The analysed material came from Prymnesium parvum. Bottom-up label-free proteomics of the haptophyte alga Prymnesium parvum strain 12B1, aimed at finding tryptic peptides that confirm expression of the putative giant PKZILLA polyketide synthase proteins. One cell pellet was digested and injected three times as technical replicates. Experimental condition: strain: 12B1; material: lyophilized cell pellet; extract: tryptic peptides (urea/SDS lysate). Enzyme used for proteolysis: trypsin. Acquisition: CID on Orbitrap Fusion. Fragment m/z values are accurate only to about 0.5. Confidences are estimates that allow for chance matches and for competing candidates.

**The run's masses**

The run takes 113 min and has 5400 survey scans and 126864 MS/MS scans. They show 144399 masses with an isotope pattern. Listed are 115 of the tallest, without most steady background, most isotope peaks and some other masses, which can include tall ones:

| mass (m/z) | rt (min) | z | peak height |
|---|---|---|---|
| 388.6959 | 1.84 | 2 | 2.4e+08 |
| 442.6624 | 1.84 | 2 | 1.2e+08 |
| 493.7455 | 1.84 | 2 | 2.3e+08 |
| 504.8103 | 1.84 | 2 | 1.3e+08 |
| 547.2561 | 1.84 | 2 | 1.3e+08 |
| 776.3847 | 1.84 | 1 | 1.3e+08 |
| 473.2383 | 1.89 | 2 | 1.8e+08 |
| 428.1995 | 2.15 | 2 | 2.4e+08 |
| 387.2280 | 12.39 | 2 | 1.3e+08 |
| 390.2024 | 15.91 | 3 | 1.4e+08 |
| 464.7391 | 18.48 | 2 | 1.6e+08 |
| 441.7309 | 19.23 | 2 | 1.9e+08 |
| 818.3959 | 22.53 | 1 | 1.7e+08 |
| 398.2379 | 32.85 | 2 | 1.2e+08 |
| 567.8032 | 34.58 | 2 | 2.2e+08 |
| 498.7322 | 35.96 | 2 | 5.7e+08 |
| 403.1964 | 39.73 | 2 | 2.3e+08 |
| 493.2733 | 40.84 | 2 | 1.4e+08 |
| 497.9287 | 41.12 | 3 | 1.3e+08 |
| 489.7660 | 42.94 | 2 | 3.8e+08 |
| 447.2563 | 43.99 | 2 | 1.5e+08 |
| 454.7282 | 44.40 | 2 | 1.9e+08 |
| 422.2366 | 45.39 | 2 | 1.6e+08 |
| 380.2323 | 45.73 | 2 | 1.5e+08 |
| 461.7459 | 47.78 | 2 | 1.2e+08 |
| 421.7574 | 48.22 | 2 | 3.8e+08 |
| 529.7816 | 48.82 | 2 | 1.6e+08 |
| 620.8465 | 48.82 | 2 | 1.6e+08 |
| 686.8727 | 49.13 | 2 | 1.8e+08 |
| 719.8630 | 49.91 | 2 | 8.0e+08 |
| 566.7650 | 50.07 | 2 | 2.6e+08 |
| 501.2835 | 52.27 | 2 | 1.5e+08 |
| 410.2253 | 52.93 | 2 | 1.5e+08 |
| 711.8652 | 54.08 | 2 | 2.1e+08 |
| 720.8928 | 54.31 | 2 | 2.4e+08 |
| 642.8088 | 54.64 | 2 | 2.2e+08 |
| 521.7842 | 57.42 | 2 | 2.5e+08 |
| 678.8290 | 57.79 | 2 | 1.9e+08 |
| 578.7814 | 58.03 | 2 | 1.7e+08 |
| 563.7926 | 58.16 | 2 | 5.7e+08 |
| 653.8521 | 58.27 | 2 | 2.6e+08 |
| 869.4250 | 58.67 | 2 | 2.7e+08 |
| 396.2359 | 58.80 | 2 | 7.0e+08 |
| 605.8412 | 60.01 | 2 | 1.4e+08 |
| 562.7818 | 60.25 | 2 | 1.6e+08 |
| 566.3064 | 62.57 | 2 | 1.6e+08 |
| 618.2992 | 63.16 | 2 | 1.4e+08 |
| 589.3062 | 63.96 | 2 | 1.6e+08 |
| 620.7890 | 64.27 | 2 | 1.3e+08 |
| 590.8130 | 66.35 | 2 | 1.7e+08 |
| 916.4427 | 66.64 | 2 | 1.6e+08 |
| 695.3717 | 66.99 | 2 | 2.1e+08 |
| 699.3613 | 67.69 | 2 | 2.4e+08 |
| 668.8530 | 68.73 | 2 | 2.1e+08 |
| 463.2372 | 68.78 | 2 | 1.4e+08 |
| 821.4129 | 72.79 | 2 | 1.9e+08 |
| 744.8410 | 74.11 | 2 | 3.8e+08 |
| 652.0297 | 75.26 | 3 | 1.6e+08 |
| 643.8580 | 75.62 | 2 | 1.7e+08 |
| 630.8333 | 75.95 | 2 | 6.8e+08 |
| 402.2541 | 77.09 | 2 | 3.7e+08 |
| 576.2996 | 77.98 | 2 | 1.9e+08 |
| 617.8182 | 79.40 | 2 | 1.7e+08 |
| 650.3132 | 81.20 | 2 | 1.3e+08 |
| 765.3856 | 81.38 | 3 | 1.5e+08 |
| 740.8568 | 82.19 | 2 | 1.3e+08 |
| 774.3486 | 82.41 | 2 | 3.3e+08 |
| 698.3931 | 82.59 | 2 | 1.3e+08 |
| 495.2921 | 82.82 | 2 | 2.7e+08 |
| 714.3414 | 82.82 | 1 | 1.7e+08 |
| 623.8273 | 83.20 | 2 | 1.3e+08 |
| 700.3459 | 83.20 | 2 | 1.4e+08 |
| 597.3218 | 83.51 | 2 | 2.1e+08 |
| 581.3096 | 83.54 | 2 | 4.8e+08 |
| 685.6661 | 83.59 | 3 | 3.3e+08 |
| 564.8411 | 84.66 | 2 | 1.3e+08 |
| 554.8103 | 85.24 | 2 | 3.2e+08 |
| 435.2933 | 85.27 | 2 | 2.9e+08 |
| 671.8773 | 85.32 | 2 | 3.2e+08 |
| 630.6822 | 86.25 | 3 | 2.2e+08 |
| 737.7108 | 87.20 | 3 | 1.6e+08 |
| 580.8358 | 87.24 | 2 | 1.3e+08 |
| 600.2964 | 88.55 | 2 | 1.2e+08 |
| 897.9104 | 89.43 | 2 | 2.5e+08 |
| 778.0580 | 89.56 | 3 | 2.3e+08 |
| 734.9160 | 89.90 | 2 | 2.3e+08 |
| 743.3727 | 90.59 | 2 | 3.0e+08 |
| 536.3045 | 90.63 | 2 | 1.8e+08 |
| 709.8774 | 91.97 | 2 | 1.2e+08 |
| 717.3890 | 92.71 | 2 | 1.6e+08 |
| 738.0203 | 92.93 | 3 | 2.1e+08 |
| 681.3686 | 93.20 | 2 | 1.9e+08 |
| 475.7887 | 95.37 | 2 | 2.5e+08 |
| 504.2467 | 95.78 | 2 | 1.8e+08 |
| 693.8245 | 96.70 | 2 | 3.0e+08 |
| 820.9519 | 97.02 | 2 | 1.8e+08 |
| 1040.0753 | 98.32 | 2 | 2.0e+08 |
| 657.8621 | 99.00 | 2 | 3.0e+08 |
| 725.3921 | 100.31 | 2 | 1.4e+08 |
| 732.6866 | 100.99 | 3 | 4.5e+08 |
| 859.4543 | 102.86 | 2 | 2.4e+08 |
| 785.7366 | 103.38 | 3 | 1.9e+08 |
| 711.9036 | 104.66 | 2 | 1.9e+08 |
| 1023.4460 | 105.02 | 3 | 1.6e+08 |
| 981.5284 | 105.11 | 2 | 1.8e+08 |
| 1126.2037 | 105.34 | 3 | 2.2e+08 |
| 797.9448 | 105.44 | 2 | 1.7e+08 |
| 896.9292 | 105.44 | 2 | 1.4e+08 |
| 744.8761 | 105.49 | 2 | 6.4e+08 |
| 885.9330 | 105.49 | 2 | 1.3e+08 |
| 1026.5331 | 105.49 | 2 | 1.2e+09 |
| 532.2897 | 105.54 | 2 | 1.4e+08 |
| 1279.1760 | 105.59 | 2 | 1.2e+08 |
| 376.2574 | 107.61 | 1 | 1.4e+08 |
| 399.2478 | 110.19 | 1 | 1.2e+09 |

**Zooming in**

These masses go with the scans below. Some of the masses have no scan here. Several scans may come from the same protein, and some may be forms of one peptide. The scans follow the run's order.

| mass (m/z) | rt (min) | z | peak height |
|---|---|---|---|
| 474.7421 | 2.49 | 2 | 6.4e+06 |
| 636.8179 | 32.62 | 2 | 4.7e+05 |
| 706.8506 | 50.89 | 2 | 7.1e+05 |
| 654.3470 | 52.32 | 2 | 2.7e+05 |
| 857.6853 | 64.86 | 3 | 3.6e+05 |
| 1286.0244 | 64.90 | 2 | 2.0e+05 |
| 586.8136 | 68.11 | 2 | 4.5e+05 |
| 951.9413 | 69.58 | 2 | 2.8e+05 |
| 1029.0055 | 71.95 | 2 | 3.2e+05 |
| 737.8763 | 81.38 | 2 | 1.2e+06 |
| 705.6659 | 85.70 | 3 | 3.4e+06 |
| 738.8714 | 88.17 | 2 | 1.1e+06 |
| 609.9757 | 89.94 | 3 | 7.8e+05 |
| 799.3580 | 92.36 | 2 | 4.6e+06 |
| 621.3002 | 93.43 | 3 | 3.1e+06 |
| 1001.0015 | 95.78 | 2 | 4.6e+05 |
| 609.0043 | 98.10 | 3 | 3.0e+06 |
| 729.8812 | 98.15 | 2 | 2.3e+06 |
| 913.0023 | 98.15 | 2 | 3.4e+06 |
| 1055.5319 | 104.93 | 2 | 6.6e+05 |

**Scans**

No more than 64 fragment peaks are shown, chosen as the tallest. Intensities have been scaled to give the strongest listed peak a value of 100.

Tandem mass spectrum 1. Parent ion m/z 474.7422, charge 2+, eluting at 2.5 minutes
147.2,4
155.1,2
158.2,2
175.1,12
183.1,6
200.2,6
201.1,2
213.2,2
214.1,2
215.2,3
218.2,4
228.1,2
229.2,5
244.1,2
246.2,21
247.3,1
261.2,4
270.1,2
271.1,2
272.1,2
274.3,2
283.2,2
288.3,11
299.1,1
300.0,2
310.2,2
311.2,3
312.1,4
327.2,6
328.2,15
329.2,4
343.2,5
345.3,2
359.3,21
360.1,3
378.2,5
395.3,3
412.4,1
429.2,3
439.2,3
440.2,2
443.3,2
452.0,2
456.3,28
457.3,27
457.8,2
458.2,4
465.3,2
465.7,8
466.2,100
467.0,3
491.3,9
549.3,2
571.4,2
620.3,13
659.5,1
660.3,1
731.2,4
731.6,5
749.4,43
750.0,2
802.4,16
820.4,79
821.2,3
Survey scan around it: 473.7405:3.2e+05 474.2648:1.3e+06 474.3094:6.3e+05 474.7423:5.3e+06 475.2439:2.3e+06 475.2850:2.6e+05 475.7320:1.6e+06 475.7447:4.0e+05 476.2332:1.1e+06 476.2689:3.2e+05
Peptide candidates: {"KAEELC[+57.0215]AK": "99%"}
Source protein: Tryptophan synthase beta chain-like PALP domain-containing protein (AB1Y20_009742, A0AB34K5D7)
Peak identities: 147.2 is y1 | 218.2 is y2 | 378.2 is y3 | 491.3 is y4 | 246.2 is y4^2+ | 620.3 is y5 | 749.4 is y6 | 820.4 is y7 | 329.2 is b3 | 571.4 is b5 | 802.4 is b7 | 183.1 is b2-17 | 311.2 is b3-18 | 312.1 is b3-17

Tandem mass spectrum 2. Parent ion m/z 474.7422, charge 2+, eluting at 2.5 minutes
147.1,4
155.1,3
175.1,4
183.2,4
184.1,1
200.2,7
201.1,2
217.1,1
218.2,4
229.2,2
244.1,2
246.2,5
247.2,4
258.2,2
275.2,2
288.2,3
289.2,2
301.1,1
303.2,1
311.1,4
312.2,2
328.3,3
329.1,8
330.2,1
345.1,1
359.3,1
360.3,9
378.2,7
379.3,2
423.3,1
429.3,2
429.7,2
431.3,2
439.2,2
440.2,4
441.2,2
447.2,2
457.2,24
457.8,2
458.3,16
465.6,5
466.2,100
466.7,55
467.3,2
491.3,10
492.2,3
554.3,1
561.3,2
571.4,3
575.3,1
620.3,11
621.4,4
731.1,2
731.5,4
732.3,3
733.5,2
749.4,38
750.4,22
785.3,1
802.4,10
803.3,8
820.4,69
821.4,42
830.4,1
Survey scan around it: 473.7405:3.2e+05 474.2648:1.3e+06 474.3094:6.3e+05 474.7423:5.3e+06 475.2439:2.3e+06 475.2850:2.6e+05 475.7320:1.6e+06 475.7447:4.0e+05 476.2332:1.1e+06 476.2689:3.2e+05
The same precursor as scan 1 and at about the same time. Recurring here: scan 1's y1, y2, y3, y4, y4^2+, y5, y6 and y7.
Peptide candidates: {"KAEELC[+57.0215]AK": "99%"}
Source protein: Tryptophan synthase beta chain-like PALP domain-containing protein (AB1Y20_009742, A0AB34K5D7)
Peak identities: 147.1 is y1 | 218.2 is y2 | 378.2 is y3 | 491.3 is y4 | 246.2 is y4^2+ | 620.3 is y5 | 749.4 is y6 | 820.4 is y7 | 329.1 is b3 | 458.3 is b4 | 571.4 is b5 | 802.4 is b7 | 360.3 is y3-18 | 183.2 is b2-17 | 311.1 is b3-18 | 440.2 is b4-18 | 466.2 is prec-18^2+ | 466.7 is prec-17^2+ | 379.3 is y3 13C | 492.2 is y4 13C | 621.4 is y5 13C | 750.4 is y6 13C | 821.4 is y7 13C

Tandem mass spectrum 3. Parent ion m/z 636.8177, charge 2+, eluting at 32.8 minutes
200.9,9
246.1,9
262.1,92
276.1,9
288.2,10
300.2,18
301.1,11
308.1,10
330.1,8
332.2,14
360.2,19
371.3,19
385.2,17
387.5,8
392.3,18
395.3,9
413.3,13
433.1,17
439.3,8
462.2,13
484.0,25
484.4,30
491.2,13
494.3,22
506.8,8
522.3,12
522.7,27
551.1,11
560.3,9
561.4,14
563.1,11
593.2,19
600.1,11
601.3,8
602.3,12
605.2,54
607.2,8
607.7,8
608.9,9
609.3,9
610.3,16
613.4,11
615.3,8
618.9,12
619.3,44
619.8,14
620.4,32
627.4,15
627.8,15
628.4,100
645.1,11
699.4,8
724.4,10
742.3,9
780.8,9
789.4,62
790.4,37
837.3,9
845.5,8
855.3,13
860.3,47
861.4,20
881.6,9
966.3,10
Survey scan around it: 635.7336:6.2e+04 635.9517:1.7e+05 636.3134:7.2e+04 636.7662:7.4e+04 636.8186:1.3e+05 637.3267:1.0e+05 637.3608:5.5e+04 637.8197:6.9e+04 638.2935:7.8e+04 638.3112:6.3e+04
Peptide candidates: {"VEAIAPQQC[+57.0215]TR": "80%", "other": "20%"}
Source protein: Apple domain-containing protein (AB1Y20_005674, A0AB34J4W4), if the peptide is right
Peak identities: 276.1 is y2 | 789.4 is y6 | 860.3 is y7 | 300.2 is b3 | 413.3 is b4 | 484.4 is b5 | 837.3 is b8 | 385.2 is a4 | 395.3 is b4-18 or y6^2+ | 627.8 is prec-18^2+ | 790.4 is y6 13C | 861.4 is y7 13C

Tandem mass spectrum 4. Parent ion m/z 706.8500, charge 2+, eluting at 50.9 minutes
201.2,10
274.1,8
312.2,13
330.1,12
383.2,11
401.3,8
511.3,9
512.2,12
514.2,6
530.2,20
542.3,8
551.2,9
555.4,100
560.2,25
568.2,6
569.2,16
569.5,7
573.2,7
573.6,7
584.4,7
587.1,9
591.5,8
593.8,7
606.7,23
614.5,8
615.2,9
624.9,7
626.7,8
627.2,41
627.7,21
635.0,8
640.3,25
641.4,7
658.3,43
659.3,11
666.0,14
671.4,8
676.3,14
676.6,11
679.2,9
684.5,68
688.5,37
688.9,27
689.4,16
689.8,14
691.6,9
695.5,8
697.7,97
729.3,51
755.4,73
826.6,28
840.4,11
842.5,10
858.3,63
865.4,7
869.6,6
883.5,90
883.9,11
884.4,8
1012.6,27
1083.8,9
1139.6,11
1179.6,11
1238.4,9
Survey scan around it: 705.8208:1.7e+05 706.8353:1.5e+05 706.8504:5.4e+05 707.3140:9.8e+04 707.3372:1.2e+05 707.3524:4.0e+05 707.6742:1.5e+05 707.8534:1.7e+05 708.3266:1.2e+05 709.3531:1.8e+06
Peptide candidates: {"EAEAEGAAEPALVR": "99%"}
Source protein: Uncharacterized protein (AB1Y20_013498, A0AB34IF98)
Peak identities: 274.1 is y2 | 555.4 is y5 | 684.5 is y6 | 755.4 is y7 | 826.6 is y8 | 883.5 is y9 | 1012.6 is y10 | 542.3 is y11^2+ | 201.2 is b2 | 330.1 is b3 | 401.3 is b4 | 530.2 is b5 | 658.3 is b7 | 729.3 is b8 | 858.3 is b9 | 1139.6 is b12 | 312.2 is b3-18 | 383.2 is b4-18 | 512.2 is b5-18 | 569.2 is b6-18 | 640.3 is b7-18 | 840.4 is b9-18 | 697.7 is prec-18^2+ | 641.4 is b7-18 13C | 659.3 is b7 13C

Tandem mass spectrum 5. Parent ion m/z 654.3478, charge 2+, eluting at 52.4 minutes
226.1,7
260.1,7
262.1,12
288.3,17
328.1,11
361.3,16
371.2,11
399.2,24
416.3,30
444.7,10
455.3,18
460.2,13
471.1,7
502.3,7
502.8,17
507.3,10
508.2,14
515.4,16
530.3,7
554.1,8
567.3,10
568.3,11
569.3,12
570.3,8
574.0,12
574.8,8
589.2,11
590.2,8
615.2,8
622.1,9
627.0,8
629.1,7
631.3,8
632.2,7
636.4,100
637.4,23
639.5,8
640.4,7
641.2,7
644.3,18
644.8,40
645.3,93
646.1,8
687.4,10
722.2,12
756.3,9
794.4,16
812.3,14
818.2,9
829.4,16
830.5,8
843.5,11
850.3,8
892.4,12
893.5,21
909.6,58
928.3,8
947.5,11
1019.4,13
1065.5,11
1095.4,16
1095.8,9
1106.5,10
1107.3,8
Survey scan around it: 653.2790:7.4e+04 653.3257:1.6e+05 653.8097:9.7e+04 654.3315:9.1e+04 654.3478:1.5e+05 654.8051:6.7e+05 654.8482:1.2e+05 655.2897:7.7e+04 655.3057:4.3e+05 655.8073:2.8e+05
Peptide candidates: {"LVDAPPEAVGPSR": "99%"}
Source protein: PsbP C-terminal domain-containing protein (AB1Y20_019110, A0AB34JTD6)
Peak identities: 262.1 is y2 | 416.3 is y4 | 515.4 is y5 | 812.3 is y8 | 909.6 is y9 | 455.3 is y9^2+ | 1095.4 is y11 | 328.1 is b3 | 399.2 is b4 | 722.2 is b7 | 892.4 is b9 | 568.3 is y6-18 | 569.3 is y6-17 | 794.4 is y8-18 | 371.2 is a4 | 645.3 is prec-18^2+

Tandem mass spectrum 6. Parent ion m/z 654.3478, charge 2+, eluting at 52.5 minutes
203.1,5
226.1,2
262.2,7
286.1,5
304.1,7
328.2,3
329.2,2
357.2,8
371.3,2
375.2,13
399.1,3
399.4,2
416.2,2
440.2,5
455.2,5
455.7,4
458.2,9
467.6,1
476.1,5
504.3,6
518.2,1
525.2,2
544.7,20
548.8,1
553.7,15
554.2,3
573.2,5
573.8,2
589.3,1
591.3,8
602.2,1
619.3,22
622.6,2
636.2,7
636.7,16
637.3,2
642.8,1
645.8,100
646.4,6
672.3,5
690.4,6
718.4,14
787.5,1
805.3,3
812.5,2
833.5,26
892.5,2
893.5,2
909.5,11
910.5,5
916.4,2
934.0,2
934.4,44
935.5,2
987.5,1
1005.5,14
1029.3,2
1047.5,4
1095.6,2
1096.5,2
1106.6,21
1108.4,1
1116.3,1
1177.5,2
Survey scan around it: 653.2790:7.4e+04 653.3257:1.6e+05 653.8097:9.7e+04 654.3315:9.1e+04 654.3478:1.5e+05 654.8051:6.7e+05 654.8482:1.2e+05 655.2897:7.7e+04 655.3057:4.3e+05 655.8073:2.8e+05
The same precursor as scan 5 and at about the same time. Shared peaks include that scan's b3, y2, y4, y9, y9^2+ and y11.
Peptide candidates: {"LVDAPPEAVGPSR": "95%"}
Source protein: PsbP C-terminal domain-containing protein (AB1Y20_019110, A0AB34JTD6)
Peak identities: 262.2 is y2 | 416.2 is y4 | 909.5 is y9 | 455.2 is y9^2+ | 1095.6 is y11 | 328.2 is b3 | 1177.5 is y12-17 | 371.3 is a4 | 645.8 is prec-18^2+ | 910.5 is y9 13C

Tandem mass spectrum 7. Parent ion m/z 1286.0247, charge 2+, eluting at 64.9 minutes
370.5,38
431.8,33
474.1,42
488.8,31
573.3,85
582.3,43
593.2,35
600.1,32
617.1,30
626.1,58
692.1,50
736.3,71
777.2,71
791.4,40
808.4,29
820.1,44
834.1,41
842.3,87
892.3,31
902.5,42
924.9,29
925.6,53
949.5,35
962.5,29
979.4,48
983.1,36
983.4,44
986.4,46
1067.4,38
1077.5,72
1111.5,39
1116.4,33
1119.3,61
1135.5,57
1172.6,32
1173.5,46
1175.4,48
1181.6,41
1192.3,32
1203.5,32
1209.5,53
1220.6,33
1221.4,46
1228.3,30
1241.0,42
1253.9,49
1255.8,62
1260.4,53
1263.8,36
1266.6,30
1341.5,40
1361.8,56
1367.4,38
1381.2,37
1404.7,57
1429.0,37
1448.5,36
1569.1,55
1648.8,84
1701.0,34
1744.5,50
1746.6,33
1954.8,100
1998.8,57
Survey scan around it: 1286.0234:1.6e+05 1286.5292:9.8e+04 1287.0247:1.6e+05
Peptide candidates: {"AAC[+57.0215]DAQPEC[+57.0215]VAGDC[+57.0215]SATAYPSDVR": "90%"}
Source protein: Apple domain-containing protein (AB1Y20_005674, A0AB34J4W4)
Peak identities: 573.3 is y5 | 736.3 is y6 | 979.4 is y9 | 1341.5 is y12 | 1954.8 is y18 | 1077.5 is y20^2+ | 617.1 is b6 | 1173.5 is b11 | 1998.8 is b19 | 962.5 is y9-17 | 600.1 is b6-17

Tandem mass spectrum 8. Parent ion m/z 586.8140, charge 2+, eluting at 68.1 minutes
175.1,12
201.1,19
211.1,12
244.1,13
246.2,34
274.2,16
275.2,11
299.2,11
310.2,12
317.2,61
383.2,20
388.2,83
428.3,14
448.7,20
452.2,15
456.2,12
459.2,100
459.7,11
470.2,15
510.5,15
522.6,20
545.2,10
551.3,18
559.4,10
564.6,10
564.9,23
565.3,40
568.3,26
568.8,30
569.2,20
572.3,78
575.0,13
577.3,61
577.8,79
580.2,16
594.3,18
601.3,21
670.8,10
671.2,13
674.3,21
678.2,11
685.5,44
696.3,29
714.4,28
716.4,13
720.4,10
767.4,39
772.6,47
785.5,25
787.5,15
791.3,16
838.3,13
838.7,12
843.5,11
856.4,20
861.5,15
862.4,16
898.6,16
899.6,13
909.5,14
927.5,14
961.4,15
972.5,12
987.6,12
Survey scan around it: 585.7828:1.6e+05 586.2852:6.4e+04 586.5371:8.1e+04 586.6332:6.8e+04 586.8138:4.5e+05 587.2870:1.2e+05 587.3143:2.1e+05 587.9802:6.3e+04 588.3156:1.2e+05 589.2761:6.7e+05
Peptide candidates: {"EAEASLLAAAAR": "99%"}
Source protein: Uncharacterized protein (AB1Y20_013498, A0AB34IF98)
Peak identities: 175.1 is y1 | 246.2 is y2 | 317.2 is y3 | 388.2 is y4 | 459.2 is y5 | 572.3 is y6 | 685.5 is y7 | 772.6 is y8 | 843.5 is y9 | 972.5 is y10 | 201.1 is b2 | 601.3 is b6 | 714.4 is b7 | 785.5 is b8 | 856.4 is b9 | 927.5 is b10 | 299.2 is y3-18 | 383.2 is b4-18 | 470.2 is b5-18 | 696.3 is b7-18 | 767.4 is b8-18 | 909.5 is b10-18 | 577.8 is prec-18^2+

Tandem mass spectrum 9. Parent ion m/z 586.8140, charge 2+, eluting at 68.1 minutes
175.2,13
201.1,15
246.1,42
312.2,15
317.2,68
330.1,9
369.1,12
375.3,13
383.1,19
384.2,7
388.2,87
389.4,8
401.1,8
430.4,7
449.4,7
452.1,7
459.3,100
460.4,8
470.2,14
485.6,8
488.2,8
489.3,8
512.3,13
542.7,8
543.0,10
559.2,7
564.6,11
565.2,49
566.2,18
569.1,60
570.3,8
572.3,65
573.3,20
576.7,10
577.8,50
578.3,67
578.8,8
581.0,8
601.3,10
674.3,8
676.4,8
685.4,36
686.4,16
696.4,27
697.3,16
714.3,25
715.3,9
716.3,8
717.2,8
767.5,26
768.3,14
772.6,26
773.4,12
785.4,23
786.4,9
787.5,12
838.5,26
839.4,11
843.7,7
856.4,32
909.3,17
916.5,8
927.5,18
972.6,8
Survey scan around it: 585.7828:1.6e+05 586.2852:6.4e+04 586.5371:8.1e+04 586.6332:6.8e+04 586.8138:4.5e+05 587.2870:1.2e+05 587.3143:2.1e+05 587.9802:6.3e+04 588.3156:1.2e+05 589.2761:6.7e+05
Same precursor as scan 8 and at about the same time. Shared peaks include scan 8's y2, y3, y4, y5, y6, y7, y8 and y10.
Peptide candidates: {"EAEASLLAAAAR": "99%"}
Source protein: Uncharacterized protein (AB1Y20_013498, A0AB34IF98)
Peak identities: 175.2 is y1 | 246.1 is y2 | 317.2 is y3 | 388.2 is y4 | 459.3 is y5 | 572.3 is y6 | 685.4 is y7 | 772.6 is y8 | 972.6 is y10 | 201.1 is b2 | 330.1 is b3 | 401.1 is b4 | 488.2 is b5 | 601.3 is b6 | 714.3 is b7 | 785.4 is b8 | 856.4 is b9 | 927.5 is b10 | 312.2 is b3-18 | 383.1 is b4-18 | 470.2 is b5-18 | 696.4 is b7-18 | 578.3 is prec-18^2+ | 389.4 is y4 13C | 460.4 is y5 13C | 573.3 is y6 13C | 686.4 is y7 13C | 697.3 is b7-18 13C | 715.3 is b7 13C | 773.4 is y8 13C | 786.4 is b8 13C

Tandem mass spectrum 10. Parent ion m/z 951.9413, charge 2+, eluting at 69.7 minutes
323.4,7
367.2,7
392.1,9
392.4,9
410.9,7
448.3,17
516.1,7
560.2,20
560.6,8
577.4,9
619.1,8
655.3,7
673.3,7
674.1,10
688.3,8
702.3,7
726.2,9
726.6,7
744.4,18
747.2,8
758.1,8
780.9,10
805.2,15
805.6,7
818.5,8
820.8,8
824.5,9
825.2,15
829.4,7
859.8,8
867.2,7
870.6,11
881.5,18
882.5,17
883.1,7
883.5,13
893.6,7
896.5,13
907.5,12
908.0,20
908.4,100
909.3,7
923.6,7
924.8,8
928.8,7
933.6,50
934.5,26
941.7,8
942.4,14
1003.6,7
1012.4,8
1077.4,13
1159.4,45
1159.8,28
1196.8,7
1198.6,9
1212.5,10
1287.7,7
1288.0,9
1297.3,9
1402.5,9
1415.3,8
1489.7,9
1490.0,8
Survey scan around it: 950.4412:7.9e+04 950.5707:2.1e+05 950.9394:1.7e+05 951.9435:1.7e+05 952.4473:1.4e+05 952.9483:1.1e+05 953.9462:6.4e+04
Peptide candidates: {"LASAASDGAPVDEAAC[+57.0215]LER": "90%"}
Source protein: Uncharacterized protein (AB1Y20_013498, A0AB34IF98)
Peak identities: 577.4 is y4 | 1159.4 is y10 | 1287.7 is y12 | 1402.5 is y13 | 1489.7 is y14 | 780.9 is y15^2+ | 673.3 is b8 | 744.4 is b9 | 655.3 is b8-18 | 726.6 is b9-18 | 923.6 is b11-17

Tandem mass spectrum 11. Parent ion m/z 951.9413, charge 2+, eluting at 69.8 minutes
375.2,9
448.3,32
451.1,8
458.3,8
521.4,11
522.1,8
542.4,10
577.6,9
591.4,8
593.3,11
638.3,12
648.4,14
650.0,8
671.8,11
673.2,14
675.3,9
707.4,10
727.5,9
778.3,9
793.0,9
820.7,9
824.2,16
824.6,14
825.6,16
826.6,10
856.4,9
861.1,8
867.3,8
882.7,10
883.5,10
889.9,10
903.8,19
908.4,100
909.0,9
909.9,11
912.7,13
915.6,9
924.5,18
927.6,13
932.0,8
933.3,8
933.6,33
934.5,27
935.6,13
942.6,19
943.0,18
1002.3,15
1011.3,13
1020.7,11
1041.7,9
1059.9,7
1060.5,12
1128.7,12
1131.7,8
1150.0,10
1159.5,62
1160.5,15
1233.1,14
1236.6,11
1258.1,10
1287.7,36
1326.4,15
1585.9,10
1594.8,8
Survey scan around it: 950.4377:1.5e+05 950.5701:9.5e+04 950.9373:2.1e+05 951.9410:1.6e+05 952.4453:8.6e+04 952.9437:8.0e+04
The same precursor as scan 10 and at about the same time. Shared peaks include that scan's b8, y10 and y12.
Peptide candidates: {"LASAASDGAPVDEAAC[+57.0215]LER": "90%"}
Source protein: Uncharacterized protein (AB1Y20_013498, A0AB34IF98)
Peak identities: 648.4 is y5 | 1159.5 is y10 | 1287.7 is y12 | 673.2 is b8 | 1326.4 is b15 | 943.0 is prec-18^2+ | 1160.5 is y10 13C

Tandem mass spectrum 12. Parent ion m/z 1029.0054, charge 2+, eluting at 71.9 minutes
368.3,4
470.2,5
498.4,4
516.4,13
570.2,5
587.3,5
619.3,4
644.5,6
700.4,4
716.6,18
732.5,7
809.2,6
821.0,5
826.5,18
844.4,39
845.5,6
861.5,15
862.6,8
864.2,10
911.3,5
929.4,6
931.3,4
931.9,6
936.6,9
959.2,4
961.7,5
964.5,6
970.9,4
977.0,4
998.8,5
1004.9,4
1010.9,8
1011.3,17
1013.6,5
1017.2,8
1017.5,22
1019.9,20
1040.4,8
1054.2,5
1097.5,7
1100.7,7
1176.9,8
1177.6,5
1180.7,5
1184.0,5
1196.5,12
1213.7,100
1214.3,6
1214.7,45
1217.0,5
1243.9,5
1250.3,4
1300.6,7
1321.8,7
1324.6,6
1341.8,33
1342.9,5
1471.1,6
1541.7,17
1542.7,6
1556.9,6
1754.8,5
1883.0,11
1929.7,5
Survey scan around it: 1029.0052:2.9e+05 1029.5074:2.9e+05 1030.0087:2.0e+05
Peptide candidates: {"TDSLVAEQPVGVEETAQGAR": "99%"}
Source protein: inosine/xanthosine triphosphatase (AB1Y20_004821, A0AB34IX86)
Peak identities: 732.5 is y7 | 861.5 is y8 | 1017.5 is y10 | 1213.7 is y12 | 1341.8 is y13 | 1541.7 is y15 | 821.0 is y16^2+ | 516.4 is b5 | 587.3 is b6 | 716.6 is b7 | 844.4 is b8 | 1040.4 is b10 | 1097.5 is b11 | 1754.8 is b17 | 1883.0 is b19 | 1324.6 is y13-17 | 498.4 is b5-18 | 826.5 is b8-18 | 1196.5 is b12 or y12-17 | 1019.9 is prec-18^2+ | 845.5 is b8 13C | 862.6 is y8 13C | 1342.9 is y13 13C | 1542.7 is y15 13C

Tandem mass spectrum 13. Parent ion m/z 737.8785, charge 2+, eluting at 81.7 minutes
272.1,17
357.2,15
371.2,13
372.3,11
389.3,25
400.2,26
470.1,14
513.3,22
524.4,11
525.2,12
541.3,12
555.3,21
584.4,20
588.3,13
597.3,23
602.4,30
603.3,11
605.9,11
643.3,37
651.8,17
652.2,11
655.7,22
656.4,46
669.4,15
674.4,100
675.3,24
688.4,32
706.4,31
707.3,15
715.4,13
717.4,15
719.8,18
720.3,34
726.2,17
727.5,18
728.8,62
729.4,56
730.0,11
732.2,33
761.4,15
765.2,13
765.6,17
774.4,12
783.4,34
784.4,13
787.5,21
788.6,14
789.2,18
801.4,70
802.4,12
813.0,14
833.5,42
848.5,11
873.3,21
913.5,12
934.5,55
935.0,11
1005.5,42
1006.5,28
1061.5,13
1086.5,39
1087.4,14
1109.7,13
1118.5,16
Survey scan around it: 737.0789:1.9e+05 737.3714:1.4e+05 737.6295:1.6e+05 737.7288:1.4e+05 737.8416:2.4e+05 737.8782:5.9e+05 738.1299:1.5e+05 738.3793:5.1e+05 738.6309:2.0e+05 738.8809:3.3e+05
Peptide candidates: {"GSVILAM[+15.9949]LPDTGER": "90%"}
Source protein: Tryptophan synthase beta chain-like PALP domain-containing protein (AB1Y20_009742, A0AB34K5D7)
Peak identities: 674.4 is y6 | 787.5 is y7 | 934.5 is y8 | 1005.5 is y9 | 1118.5 is y10 | 357.2 is b4 | 541.3 is b6 | 688.4 is b7 | 801.4 is b8 | 513.3 is a6 | 728.8 is prec-18^2+ | 675.3 is y6 13C | 788.6 is y7 13C | 802.4 is b8 13C | 1006.5 is y9 13C

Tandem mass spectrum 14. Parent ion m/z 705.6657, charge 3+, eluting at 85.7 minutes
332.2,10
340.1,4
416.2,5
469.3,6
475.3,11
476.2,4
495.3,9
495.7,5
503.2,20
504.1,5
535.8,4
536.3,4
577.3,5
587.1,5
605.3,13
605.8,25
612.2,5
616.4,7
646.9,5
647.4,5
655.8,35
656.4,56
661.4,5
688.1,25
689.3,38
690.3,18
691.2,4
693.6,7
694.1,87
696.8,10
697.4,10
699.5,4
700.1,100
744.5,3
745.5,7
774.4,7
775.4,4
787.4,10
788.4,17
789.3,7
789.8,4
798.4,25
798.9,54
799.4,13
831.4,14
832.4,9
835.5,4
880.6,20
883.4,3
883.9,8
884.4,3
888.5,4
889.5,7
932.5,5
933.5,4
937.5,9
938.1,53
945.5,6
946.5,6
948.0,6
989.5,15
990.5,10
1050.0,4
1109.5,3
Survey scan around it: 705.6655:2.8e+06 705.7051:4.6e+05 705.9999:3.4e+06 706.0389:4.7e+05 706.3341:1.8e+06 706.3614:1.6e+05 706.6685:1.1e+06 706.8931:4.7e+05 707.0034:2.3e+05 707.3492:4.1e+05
Peptide candidates: {"QLDYWVTGYGTGGTFHGAGK": "99%"}
Source protein: Tryptophan synthase beta chain-like PALP domain-containing protein (AB1Y20_009742, A0AB34K5D7)
Peak identities: 332.2 is y4 | 469.3 is y5 | 616.4 is y6 | 774.4 is y8 | 831.4 is y9 | 932.5 is y10 | 989.5 is y11 | 495.3 is y11^2+ | 605.3 is y13^2+ | 655.8 is y14^2+ | 798.4 is y16^2+ | 937.5 is y18^2+ | 340.1 is b3-17 | 503.2 is b4-17 | 689.3 is b5-17 | 787.4 is b6-18 | 788.4 is b6-17 | 888.5 is b7-18 | 889.5 is b7-17 | 945.5 is b8-18 | 1109.5 is b9-17 | 883.9 is b16-17^2+ or b16-18^2+ | 504.1 is b4-17 13C | 690.3 is b5-17 13C | 775.4 is y8 13C | 789.3 is b6-17 13C | 832.4 is y9 13C | 990.5 is y11 13C

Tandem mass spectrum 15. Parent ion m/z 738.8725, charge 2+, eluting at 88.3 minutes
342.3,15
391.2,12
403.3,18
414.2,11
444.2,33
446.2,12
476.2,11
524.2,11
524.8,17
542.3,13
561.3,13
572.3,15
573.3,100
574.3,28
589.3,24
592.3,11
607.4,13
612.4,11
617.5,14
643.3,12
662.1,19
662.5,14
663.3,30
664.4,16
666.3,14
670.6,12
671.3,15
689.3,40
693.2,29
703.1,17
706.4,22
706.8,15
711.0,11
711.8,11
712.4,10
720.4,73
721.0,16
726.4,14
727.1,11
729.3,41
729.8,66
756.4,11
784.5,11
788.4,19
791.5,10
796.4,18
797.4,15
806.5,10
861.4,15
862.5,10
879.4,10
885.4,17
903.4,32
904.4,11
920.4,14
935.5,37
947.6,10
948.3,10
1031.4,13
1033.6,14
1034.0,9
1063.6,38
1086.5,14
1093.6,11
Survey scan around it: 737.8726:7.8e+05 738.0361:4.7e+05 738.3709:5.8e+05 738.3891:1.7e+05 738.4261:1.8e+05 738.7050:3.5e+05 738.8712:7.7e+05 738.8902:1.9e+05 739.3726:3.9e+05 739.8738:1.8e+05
Peptide candidates: {"DAGGIQFVDGATGLR": "98%"}
Source protein: PsbP C-terminal domain-containing protein (AB1Y20_019110, A0AB34JTD6)
Peak identities: 446.2 is y4 | 574.3 is y6 | 689.3 is y7 | 935.5 is y9 | 1063.6 is y10 | 617.5 is y12^2+ | 414.2 is b5 | 542.3 is b6 | 903.4 is b9 | 1031.4 is b11 | 524.2 is b6-18 | 885.4 is b9-18 | 671.3 is b7-18 or y7-18 | 788.4 is y8 or b8 | 729.8 is prec-18^2+ | 904.4 is b9 13C

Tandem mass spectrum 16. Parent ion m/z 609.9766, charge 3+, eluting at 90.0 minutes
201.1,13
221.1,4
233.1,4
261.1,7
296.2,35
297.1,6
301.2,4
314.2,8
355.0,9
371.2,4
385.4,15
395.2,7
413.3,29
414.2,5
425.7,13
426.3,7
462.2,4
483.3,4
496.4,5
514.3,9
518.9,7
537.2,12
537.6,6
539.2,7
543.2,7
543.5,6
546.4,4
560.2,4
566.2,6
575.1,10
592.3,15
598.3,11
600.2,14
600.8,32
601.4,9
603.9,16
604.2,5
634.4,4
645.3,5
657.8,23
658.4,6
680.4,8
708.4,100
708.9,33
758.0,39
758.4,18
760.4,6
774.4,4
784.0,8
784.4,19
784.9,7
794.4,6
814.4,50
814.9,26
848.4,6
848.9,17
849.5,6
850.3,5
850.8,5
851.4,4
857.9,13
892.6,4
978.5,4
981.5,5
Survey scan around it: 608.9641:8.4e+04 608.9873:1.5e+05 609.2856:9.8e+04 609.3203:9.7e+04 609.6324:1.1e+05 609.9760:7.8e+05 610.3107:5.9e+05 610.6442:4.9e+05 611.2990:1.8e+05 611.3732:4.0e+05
Peptide candidates: {"LSLVTDYADPLDVHNR": "99%"}
Source protein: 1,3-beta-glucan synthase (AB1Y20_004246, A0AB34J8K4)
Peak identities: 426.3 is y3 | 425.7 is y7^2+ | 483.3 is y8^2+ | 518.9 is y9^2+ | 600.2 is y10^2+ | 657.8 is y11^2+ | 708.4 is y12^2+ | 758.0 is y13^2+ | 814.4 is y14^2+ | 857.9 is y15^2+ | 201.1 is b2 | 314.2 is b3 | 413.3 is b4 | 514.3 is b5 | 978.5 is b9 | 848.9 is y15-18^2+ | 296.2 is b3-18 | 774.4 is b7-18 | 385.4 is a4 | 603.9 is prec-18^3+ | 414.2 is b4 13C

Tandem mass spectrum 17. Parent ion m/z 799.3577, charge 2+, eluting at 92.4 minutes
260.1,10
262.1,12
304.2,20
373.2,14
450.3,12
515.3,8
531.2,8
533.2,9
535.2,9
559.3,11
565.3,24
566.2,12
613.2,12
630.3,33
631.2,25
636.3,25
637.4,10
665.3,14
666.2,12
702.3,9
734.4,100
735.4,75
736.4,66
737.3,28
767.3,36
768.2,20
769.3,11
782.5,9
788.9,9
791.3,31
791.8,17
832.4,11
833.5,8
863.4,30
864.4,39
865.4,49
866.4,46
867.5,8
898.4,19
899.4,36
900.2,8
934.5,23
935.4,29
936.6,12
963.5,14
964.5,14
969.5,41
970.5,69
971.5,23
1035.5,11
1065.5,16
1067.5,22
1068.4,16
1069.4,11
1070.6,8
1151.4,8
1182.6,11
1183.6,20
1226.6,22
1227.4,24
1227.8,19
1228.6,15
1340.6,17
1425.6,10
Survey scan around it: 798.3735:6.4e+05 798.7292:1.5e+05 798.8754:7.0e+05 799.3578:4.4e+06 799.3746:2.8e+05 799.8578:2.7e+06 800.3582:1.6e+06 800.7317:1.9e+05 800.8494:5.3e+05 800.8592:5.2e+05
Peptide candidates: {"C[+57.0215]VIC[+57.0215]MAEPFSVER": "99%"}
Source protein: Tryptophan synthase beta chain-like PALP domain-containing protein (AB1Y20_009742, A0AB34K5D7)
Peak identities: 304.2 is y2 | 637.4 is y5 | 734.4 is y6 | 863.4 is y7 | 934.5 is y8 | 1065.5 is y9 | 260.1 is b2 | 373.2 is b3 | 864.4 is b7 | 515.3 is b4-18 | 636.3 is a5 | 533.2 is b4 or y9^2+ | 791.3 is prec-17^2+

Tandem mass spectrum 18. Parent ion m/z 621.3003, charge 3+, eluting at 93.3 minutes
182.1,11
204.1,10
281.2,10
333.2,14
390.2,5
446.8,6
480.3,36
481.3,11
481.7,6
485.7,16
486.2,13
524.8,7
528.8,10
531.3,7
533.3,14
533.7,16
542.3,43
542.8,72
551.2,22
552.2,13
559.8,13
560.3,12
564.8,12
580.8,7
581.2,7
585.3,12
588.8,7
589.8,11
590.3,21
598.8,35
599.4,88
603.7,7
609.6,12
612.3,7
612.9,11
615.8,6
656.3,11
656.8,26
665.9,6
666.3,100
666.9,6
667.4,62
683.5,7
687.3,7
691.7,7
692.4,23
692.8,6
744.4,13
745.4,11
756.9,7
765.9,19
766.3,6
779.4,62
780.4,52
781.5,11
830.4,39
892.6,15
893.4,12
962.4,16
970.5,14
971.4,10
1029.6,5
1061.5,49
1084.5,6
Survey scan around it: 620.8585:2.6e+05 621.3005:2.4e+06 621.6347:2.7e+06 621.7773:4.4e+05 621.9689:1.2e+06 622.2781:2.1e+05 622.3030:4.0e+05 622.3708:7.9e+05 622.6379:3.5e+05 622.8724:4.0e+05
Peptide candidates: {"FHEATTGPEILDAFEGK": "99%"}
Source protein: Tryptophan synthase beta chain-like PALP domain-containing protein (AB1Y20_009742, A0AB34K5D7)
Peak identities: 204.1 is y2 | 333.2 is y3 | 480.3 is y4 | 551.2 is y5 | 666.3 is y6 | 779.4 is y7 | 390.2 is y7^2+ | 892.6 is y8 | 446.8 is y8^2+ | 559.8 is y10^2+ | 687.3 is b6 | 744.4 is b7 | 970.5 is b9 | 485.7 is b9^2+ | 542.3 is b10^2+ | 598.8 is b11^2+ | 656.3 is b12^2+ | 691.7 is b13^2+ | 589.8 is b11-18^2+ | 533.3 is y5-18 or b10-18^2+ | 481.3 is y4 13C | 971.4 is b9 13C

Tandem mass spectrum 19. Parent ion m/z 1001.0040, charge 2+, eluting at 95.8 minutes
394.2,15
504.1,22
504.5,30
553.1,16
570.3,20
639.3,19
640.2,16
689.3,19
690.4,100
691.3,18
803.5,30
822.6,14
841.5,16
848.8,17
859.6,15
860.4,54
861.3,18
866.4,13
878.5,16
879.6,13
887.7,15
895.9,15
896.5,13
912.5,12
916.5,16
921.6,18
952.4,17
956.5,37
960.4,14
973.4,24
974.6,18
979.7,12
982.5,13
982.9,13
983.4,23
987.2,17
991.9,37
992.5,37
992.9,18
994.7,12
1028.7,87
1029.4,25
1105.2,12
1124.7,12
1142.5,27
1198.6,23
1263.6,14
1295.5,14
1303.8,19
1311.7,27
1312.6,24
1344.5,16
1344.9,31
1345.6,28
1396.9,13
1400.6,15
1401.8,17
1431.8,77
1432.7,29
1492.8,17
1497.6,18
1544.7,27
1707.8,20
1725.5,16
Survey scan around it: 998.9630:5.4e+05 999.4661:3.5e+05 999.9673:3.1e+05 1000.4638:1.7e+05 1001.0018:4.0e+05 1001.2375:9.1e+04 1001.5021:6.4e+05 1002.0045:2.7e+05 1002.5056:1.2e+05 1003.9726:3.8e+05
Peptide candidates: {"INTQLSSDNPAGLWEVTR": "99%"}
Source protein: Mitochondrial carrier protein (AB1Y20_016500, A0AB34IDY3)
Peak identities: 504.5 is y4 | 690.4 is y5 | 803.5 is y6 | 860.4 is y7 | 1028.7 is y9 | 1142.5 is y10 | 1344.9 is y12 | 1431.8 is y13 | 1544.7 is y14 | 887.7 is y16^2+ | 570.3 is b5 | 859.6 is b8 | 973.4 is b9 | 1198.6 is b12 | 1311.7 is b13 | 1497.6 is b14 | 553.1 is b5-17 | 639.3 is b6-18 | 841.5 is b8-18 | 956.5 is b9-17 | 1707.8 is b16-18 | 1124.7 is y10-18 or b11-17 | 991.9 is prec-18^2+ | 691.3 is y5 13C | 861.3 is y7 13C | 1312.6 is b13 13C | 1432.7 is y13 13C

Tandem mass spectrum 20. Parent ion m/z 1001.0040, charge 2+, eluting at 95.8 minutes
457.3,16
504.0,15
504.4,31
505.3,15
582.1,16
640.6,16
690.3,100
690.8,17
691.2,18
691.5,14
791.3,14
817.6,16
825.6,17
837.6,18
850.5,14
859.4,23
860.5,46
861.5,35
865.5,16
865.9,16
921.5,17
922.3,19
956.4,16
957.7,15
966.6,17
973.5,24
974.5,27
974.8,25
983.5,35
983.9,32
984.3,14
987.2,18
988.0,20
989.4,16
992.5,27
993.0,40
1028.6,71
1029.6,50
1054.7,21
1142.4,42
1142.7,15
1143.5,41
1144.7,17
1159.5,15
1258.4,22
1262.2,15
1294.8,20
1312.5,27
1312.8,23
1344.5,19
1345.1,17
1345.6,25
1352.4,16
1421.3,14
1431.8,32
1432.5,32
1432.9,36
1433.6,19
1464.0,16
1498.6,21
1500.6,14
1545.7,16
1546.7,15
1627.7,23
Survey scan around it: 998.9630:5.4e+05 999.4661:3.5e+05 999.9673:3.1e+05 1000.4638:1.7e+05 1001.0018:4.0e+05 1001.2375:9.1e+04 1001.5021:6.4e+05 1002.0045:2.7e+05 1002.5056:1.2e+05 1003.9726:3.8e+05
The same precursor as scan 19 and at about the same time. Shared peaks include scan 19's b9, y4, y5, y7, y9, y10, y12 and y13.
Peptide candidates: {"INTQLSSDNPAGLWEVTR": "90%"}
Source protein: Mitochondrial carrier protein (AB1Y20_016500, A0AB34IDY3)
Peak identities: 504.4 is y4 | 690.3 is y5 | 860.5 is y7 | 1028.6 is y9 | 1142.4 is y10 | 1344.5 is y12 | 1431.8 is y13 | 457.3 is b4 | 859.4 is b8 | 973.5 is b9 | 956.4 is b9-17 | 993.0 is prec-17^2+ | 1029.6 is y9 13C

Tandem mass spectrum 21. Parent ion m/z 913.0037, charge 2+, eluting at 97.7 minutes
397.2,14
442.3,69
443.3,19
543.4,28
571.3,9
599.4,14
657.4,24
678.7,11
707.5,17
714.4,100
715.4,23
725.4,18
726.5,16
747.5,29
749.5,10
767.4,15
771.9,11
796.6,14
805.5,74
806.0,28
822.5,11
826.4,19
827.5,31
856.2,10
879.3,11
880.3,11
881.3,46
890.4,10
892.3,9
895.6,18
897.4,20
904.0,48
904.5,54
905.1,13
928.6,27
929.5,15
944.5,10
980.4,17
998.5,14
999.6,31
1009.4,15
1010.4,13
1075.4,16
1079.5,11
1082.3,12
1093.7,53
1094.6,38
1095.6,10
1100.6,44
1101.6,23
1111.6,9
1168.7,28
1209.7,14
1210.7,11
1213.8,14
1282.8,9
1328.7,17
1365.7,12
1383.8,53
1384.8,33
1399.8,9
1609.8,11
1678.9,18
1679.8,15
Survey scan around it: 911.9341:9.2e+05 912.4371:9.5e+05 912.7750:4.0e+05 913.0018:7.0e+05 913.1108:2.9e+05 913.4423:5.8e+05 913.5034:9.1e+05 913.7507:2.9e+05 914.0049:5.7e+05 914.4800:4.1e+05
Peptide candidates: {"SQPLADITATIGNTPVVK": "99%"}
Source protein: Tryptophan synthase beta chain-like PALP domain-containing protein (AB1Y20_009742, A0AB34K5D7)
Peak identities: 442.3 is y4 | 543.4 is y5 | 657.4 is y6 | 714.4 is y7 | 827.5 is y8 | 928.6 is y9 | 999.6 is y10 | 1100.6 is y11 | 1213.8 is y12 | 1328.7 is y13 | 1399.8 is y14 | 1609.8 is y16 | 805.5 is y16^2+ | 725.4 is b7 | 826.4 is b8 | 897.4 is b9 | 998.5 is b10 | 1111.6 is b11 | 1168.7 is b12 | 1282.8 is b13 | 1383.8 is b14 | 1678.9 is b17 | 880.3 is b9-17 | 980.4 is b10-18 | 1093.7 is b11-18 | 1365.7 is b14-18 | 904.0 is prec-18^2+ | 443.3 is y4 13C | 715.4 is y7 13C | 929.5 is y9 13C | 1094.6 is b11-18 13C | 1101.6 is y11 13C | 1384.8 is b14 13C | 1679.8 is b17 13C

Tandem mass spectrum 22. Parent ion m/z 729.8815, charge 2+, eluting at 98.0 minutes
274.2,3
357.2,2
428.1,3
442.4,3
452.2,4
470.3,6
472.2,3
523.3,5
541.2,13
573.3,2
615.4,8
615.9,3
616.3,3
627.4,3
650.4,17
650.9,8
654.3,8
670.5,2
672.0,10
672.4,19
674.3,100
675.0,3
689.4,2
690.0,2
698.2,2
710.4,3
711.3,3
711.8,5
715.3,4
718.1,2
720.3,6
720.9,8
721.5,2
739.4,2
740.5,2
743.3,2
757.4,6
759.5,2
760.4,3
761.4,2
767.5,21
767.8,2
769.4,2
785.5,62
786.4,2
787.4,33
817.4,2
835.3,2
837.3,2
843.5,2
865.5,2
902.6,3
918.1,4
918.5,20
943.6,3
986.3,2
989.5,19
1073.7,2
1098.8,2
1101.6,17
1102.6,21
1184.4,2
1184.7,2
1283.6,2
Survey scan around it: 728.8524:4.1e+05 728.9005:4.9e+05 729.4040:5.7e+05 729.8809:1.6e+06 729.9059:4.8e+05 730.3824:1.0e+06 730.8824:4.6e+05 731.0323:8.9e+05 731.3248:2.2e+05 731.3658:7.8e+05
Compared with scan 13, this peptide measures about 15.99 Da lighter. Recurring here: scan 13's b4, b6, y6 and y7. Moved by the same mass: scan 13's b7 to 672.4, b8 to 785.5, y8 to 918.5, y9 to 989.5, y10 to 1102.6.
Peptide candidates: {"GSVILAMLPDTGER": "90%"}
Source protein: Tryptophan synthase beta chain-like PALP domain-containing protein (AB1Y20_009742, A0AB34K5D7)
Peak identities: 674.3 is y6 | 787.4 is y7 | 918.5 is y8 | 989.5 is y9 | 1102.6 is y10 | 357.2 is b4 | 470.3 is b5 | 541.2 is b6 | 672.4 is b7 | 785.5 is b8 | 452.2 is b5-18 | 523.3 is b6-18 | 654.3 is b7-18 | 767.5 is b8-18 | 442.4 is a5 | 757.4 is a8 | 720.9 is prec-18^2+ | 786.4 is b8 13C

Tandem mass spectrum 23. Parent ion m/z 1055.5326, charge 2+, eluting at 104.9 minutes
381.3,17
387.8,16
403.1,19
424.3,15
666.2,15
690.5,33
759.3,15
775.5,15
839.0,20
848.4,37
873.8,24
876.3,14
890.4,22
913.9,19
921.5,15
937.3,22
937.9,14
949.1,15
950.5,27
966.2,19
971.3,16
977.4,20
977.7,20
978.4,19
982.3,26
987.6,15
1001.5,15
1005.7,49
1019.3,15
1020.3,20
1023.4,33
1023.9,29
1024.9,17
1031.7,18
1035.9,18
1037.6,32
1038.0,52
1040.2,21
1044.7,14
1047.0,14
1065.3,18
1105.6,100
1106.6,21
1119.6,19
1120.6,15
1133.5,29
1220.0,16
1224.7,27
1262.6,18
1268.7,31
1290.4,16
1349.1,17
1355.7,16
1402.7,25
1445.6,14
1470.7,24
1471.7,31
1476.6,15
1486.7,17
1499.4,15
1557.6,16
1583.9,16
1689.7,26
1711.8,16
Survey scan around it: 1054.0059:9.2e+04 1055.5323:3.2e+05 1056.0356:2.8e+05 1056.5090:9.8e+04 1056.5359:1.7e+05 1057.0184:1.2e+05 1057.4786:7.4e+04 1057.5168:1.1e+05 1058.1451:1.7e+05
Peptide candidates: {"TLIAQLDSYGAESASSIANAK": "99%"}
Source protein: BRO1 domain-containing protein (AB1Y20_020513, A0AB34JTN4)
Peak identities: 403.1 is y4 | 690.5 is y7 | 848.4 is y9 | 977.4 is y10 | 1105.6 is y12 | 1268.7 is y13 | 1355.7 is y14 | 1470.7 is y15 | 1583.9 is y16 | 1711.8 is y17 | 1005.7 is b9 | 1133.5 is b11 | 1262.6 is b12 | 381.3 is b4-18 | 987.6 is b9-18 | 1044.7 is b10-18 | 1402.7 is b14-18 | 1689.7 is b17-18 | 1106.6 is y12 13C

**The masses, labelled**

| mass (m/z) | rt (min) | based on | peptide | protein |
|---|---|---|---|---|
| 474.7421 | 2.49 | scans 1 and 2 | KAEELC[+57.0215]AK | Tryptophan synthase beta chain-like PALP domain-containing protein (A0AB34K5D7) |
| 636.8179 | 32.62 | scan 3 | VEAIAPQQC[+57.0215]TR (uncertain) | Apple domain-containing protein (A0AB34J4W4), if the peptide is right |
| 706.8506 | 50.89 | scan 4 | EAEAEGAAEPALVR | Uncharacterized protein (A0AB34IF98) |
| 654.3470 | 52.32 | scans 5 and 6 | LVDAPPEAVGPSR | PsbP C-terminal domain-containing protein (A0AB34JTD6) |
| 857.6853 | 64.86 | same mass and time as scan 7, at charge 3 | AAC[+57.0215]DAQPEC[+57.0215]VAGDC[+57.0215]SATAYPSDVR | Apple domain-containing protein (A0AB34J4W4) |
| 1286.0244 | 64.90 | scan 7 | AAC[+57.0215]DAQPEC[+57.0215]VAGDC[+57.0215]SATAYPSDVR | Apple domain-containing protein (A0AB34J4W4) |
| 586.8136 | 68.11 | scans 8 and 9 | EAEASLLAAAAR | Uncharacterized protein (A0AB34IF98) |
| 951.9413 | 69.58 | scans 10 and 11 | LASAASDGAPVDEAAC[+57.0215]LER | Uncharacterized protein (A0AB34IF98) |
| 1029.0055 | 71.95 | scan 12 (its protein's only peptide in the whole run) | TDSLVAEQPVGVEETAQGAR | inosine/xanthosine triphosphatase (A0AB34IX86) (rests on one peptide) |
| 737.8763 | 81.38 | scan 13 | GSVILAM[+15.9949]LPDTGER | Tryptophan synthase beta chain-like PALP domain-containing protein (A0AB34K5D7) |
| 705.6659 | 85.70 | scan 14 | QLDYWVTGYGTGGTFHGAGK | Tryptophan synthase beta chain-like PALP domain-containing protein (A0AB34K5D7) |
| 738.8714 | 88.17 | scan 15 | DAGGIQFVDGATGLR | PsbP C-terminal domain-containing protein (A0AB34JTD6) |
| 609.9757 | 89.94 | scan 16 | LSLVTDYADPLDVHNR | 1,3-beta-glucan synthase (A0AB34J8K4) |
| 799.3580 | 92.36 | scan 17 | C[+57.0215]VIC[+57.0215]MAEPFSVER | Tryptophan synthase beta chain-like PALP domain-containing protein (A0AB34K5D7) |
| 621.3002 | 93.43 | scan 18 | FHEATTGPEILDAFEGK | Tryptophan synthase beta chain-like PALP domain-containing protein (A0AB34K5D7) |
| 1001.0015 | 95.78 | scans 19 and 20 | INTQLSSDNPAGLWEVTR | Mitochondrial carrier protein (A0AB34IDY3) |
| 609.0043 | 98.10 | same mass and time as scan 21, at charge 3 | SQPLADITATIGNTPVVK | Tryptophan synthase beta chain-like PALP domain-containing protein (A0AB34K5D7) |
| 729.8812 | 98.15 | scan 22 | GSVILAMLPDTGER | Tryptophan synthase beta chain-like PALP domain-containing protein (A0AB34K5D7) |
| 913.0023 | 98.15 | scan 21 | SQPLADITATIGNTPVVK | Tryptophan synthase beta chain-like PALP domain-containing protein (A0AB34K5D7) |
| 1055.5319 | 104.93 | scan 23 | TLIAQLDSYGAESASSIANAK | BRO1 domain-containing protein (A0AB34JTN4) |

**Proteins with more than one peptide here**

- Scans 1, 2, 13, 14, 17, 18, 21 and 22: 6 peptides of Tryptophan synthase beta chain-like PALP domain-containing protein (AB1Y20_009742, A0AB34K5D7). These scans cover residues 35-52, 124-136, 162-169, 186-222 and 337-350 of its 390 residues.
- Scans 4, 8, 9, 10 and 11: 3 peptides of Uncharacterized protein (AB1Y20_013498, A0AB34IF98). These scans cover residues 53-64, 183-196 and 310-328 of its 369 residues.
- Scans 5, 6 and 15: 2 peptides of PsbP C-terminal domain-containing protein (AB1Y20_019110, A0AB34JTD6). These scans cover residues 105-119 and 169-181 of its 245 residues.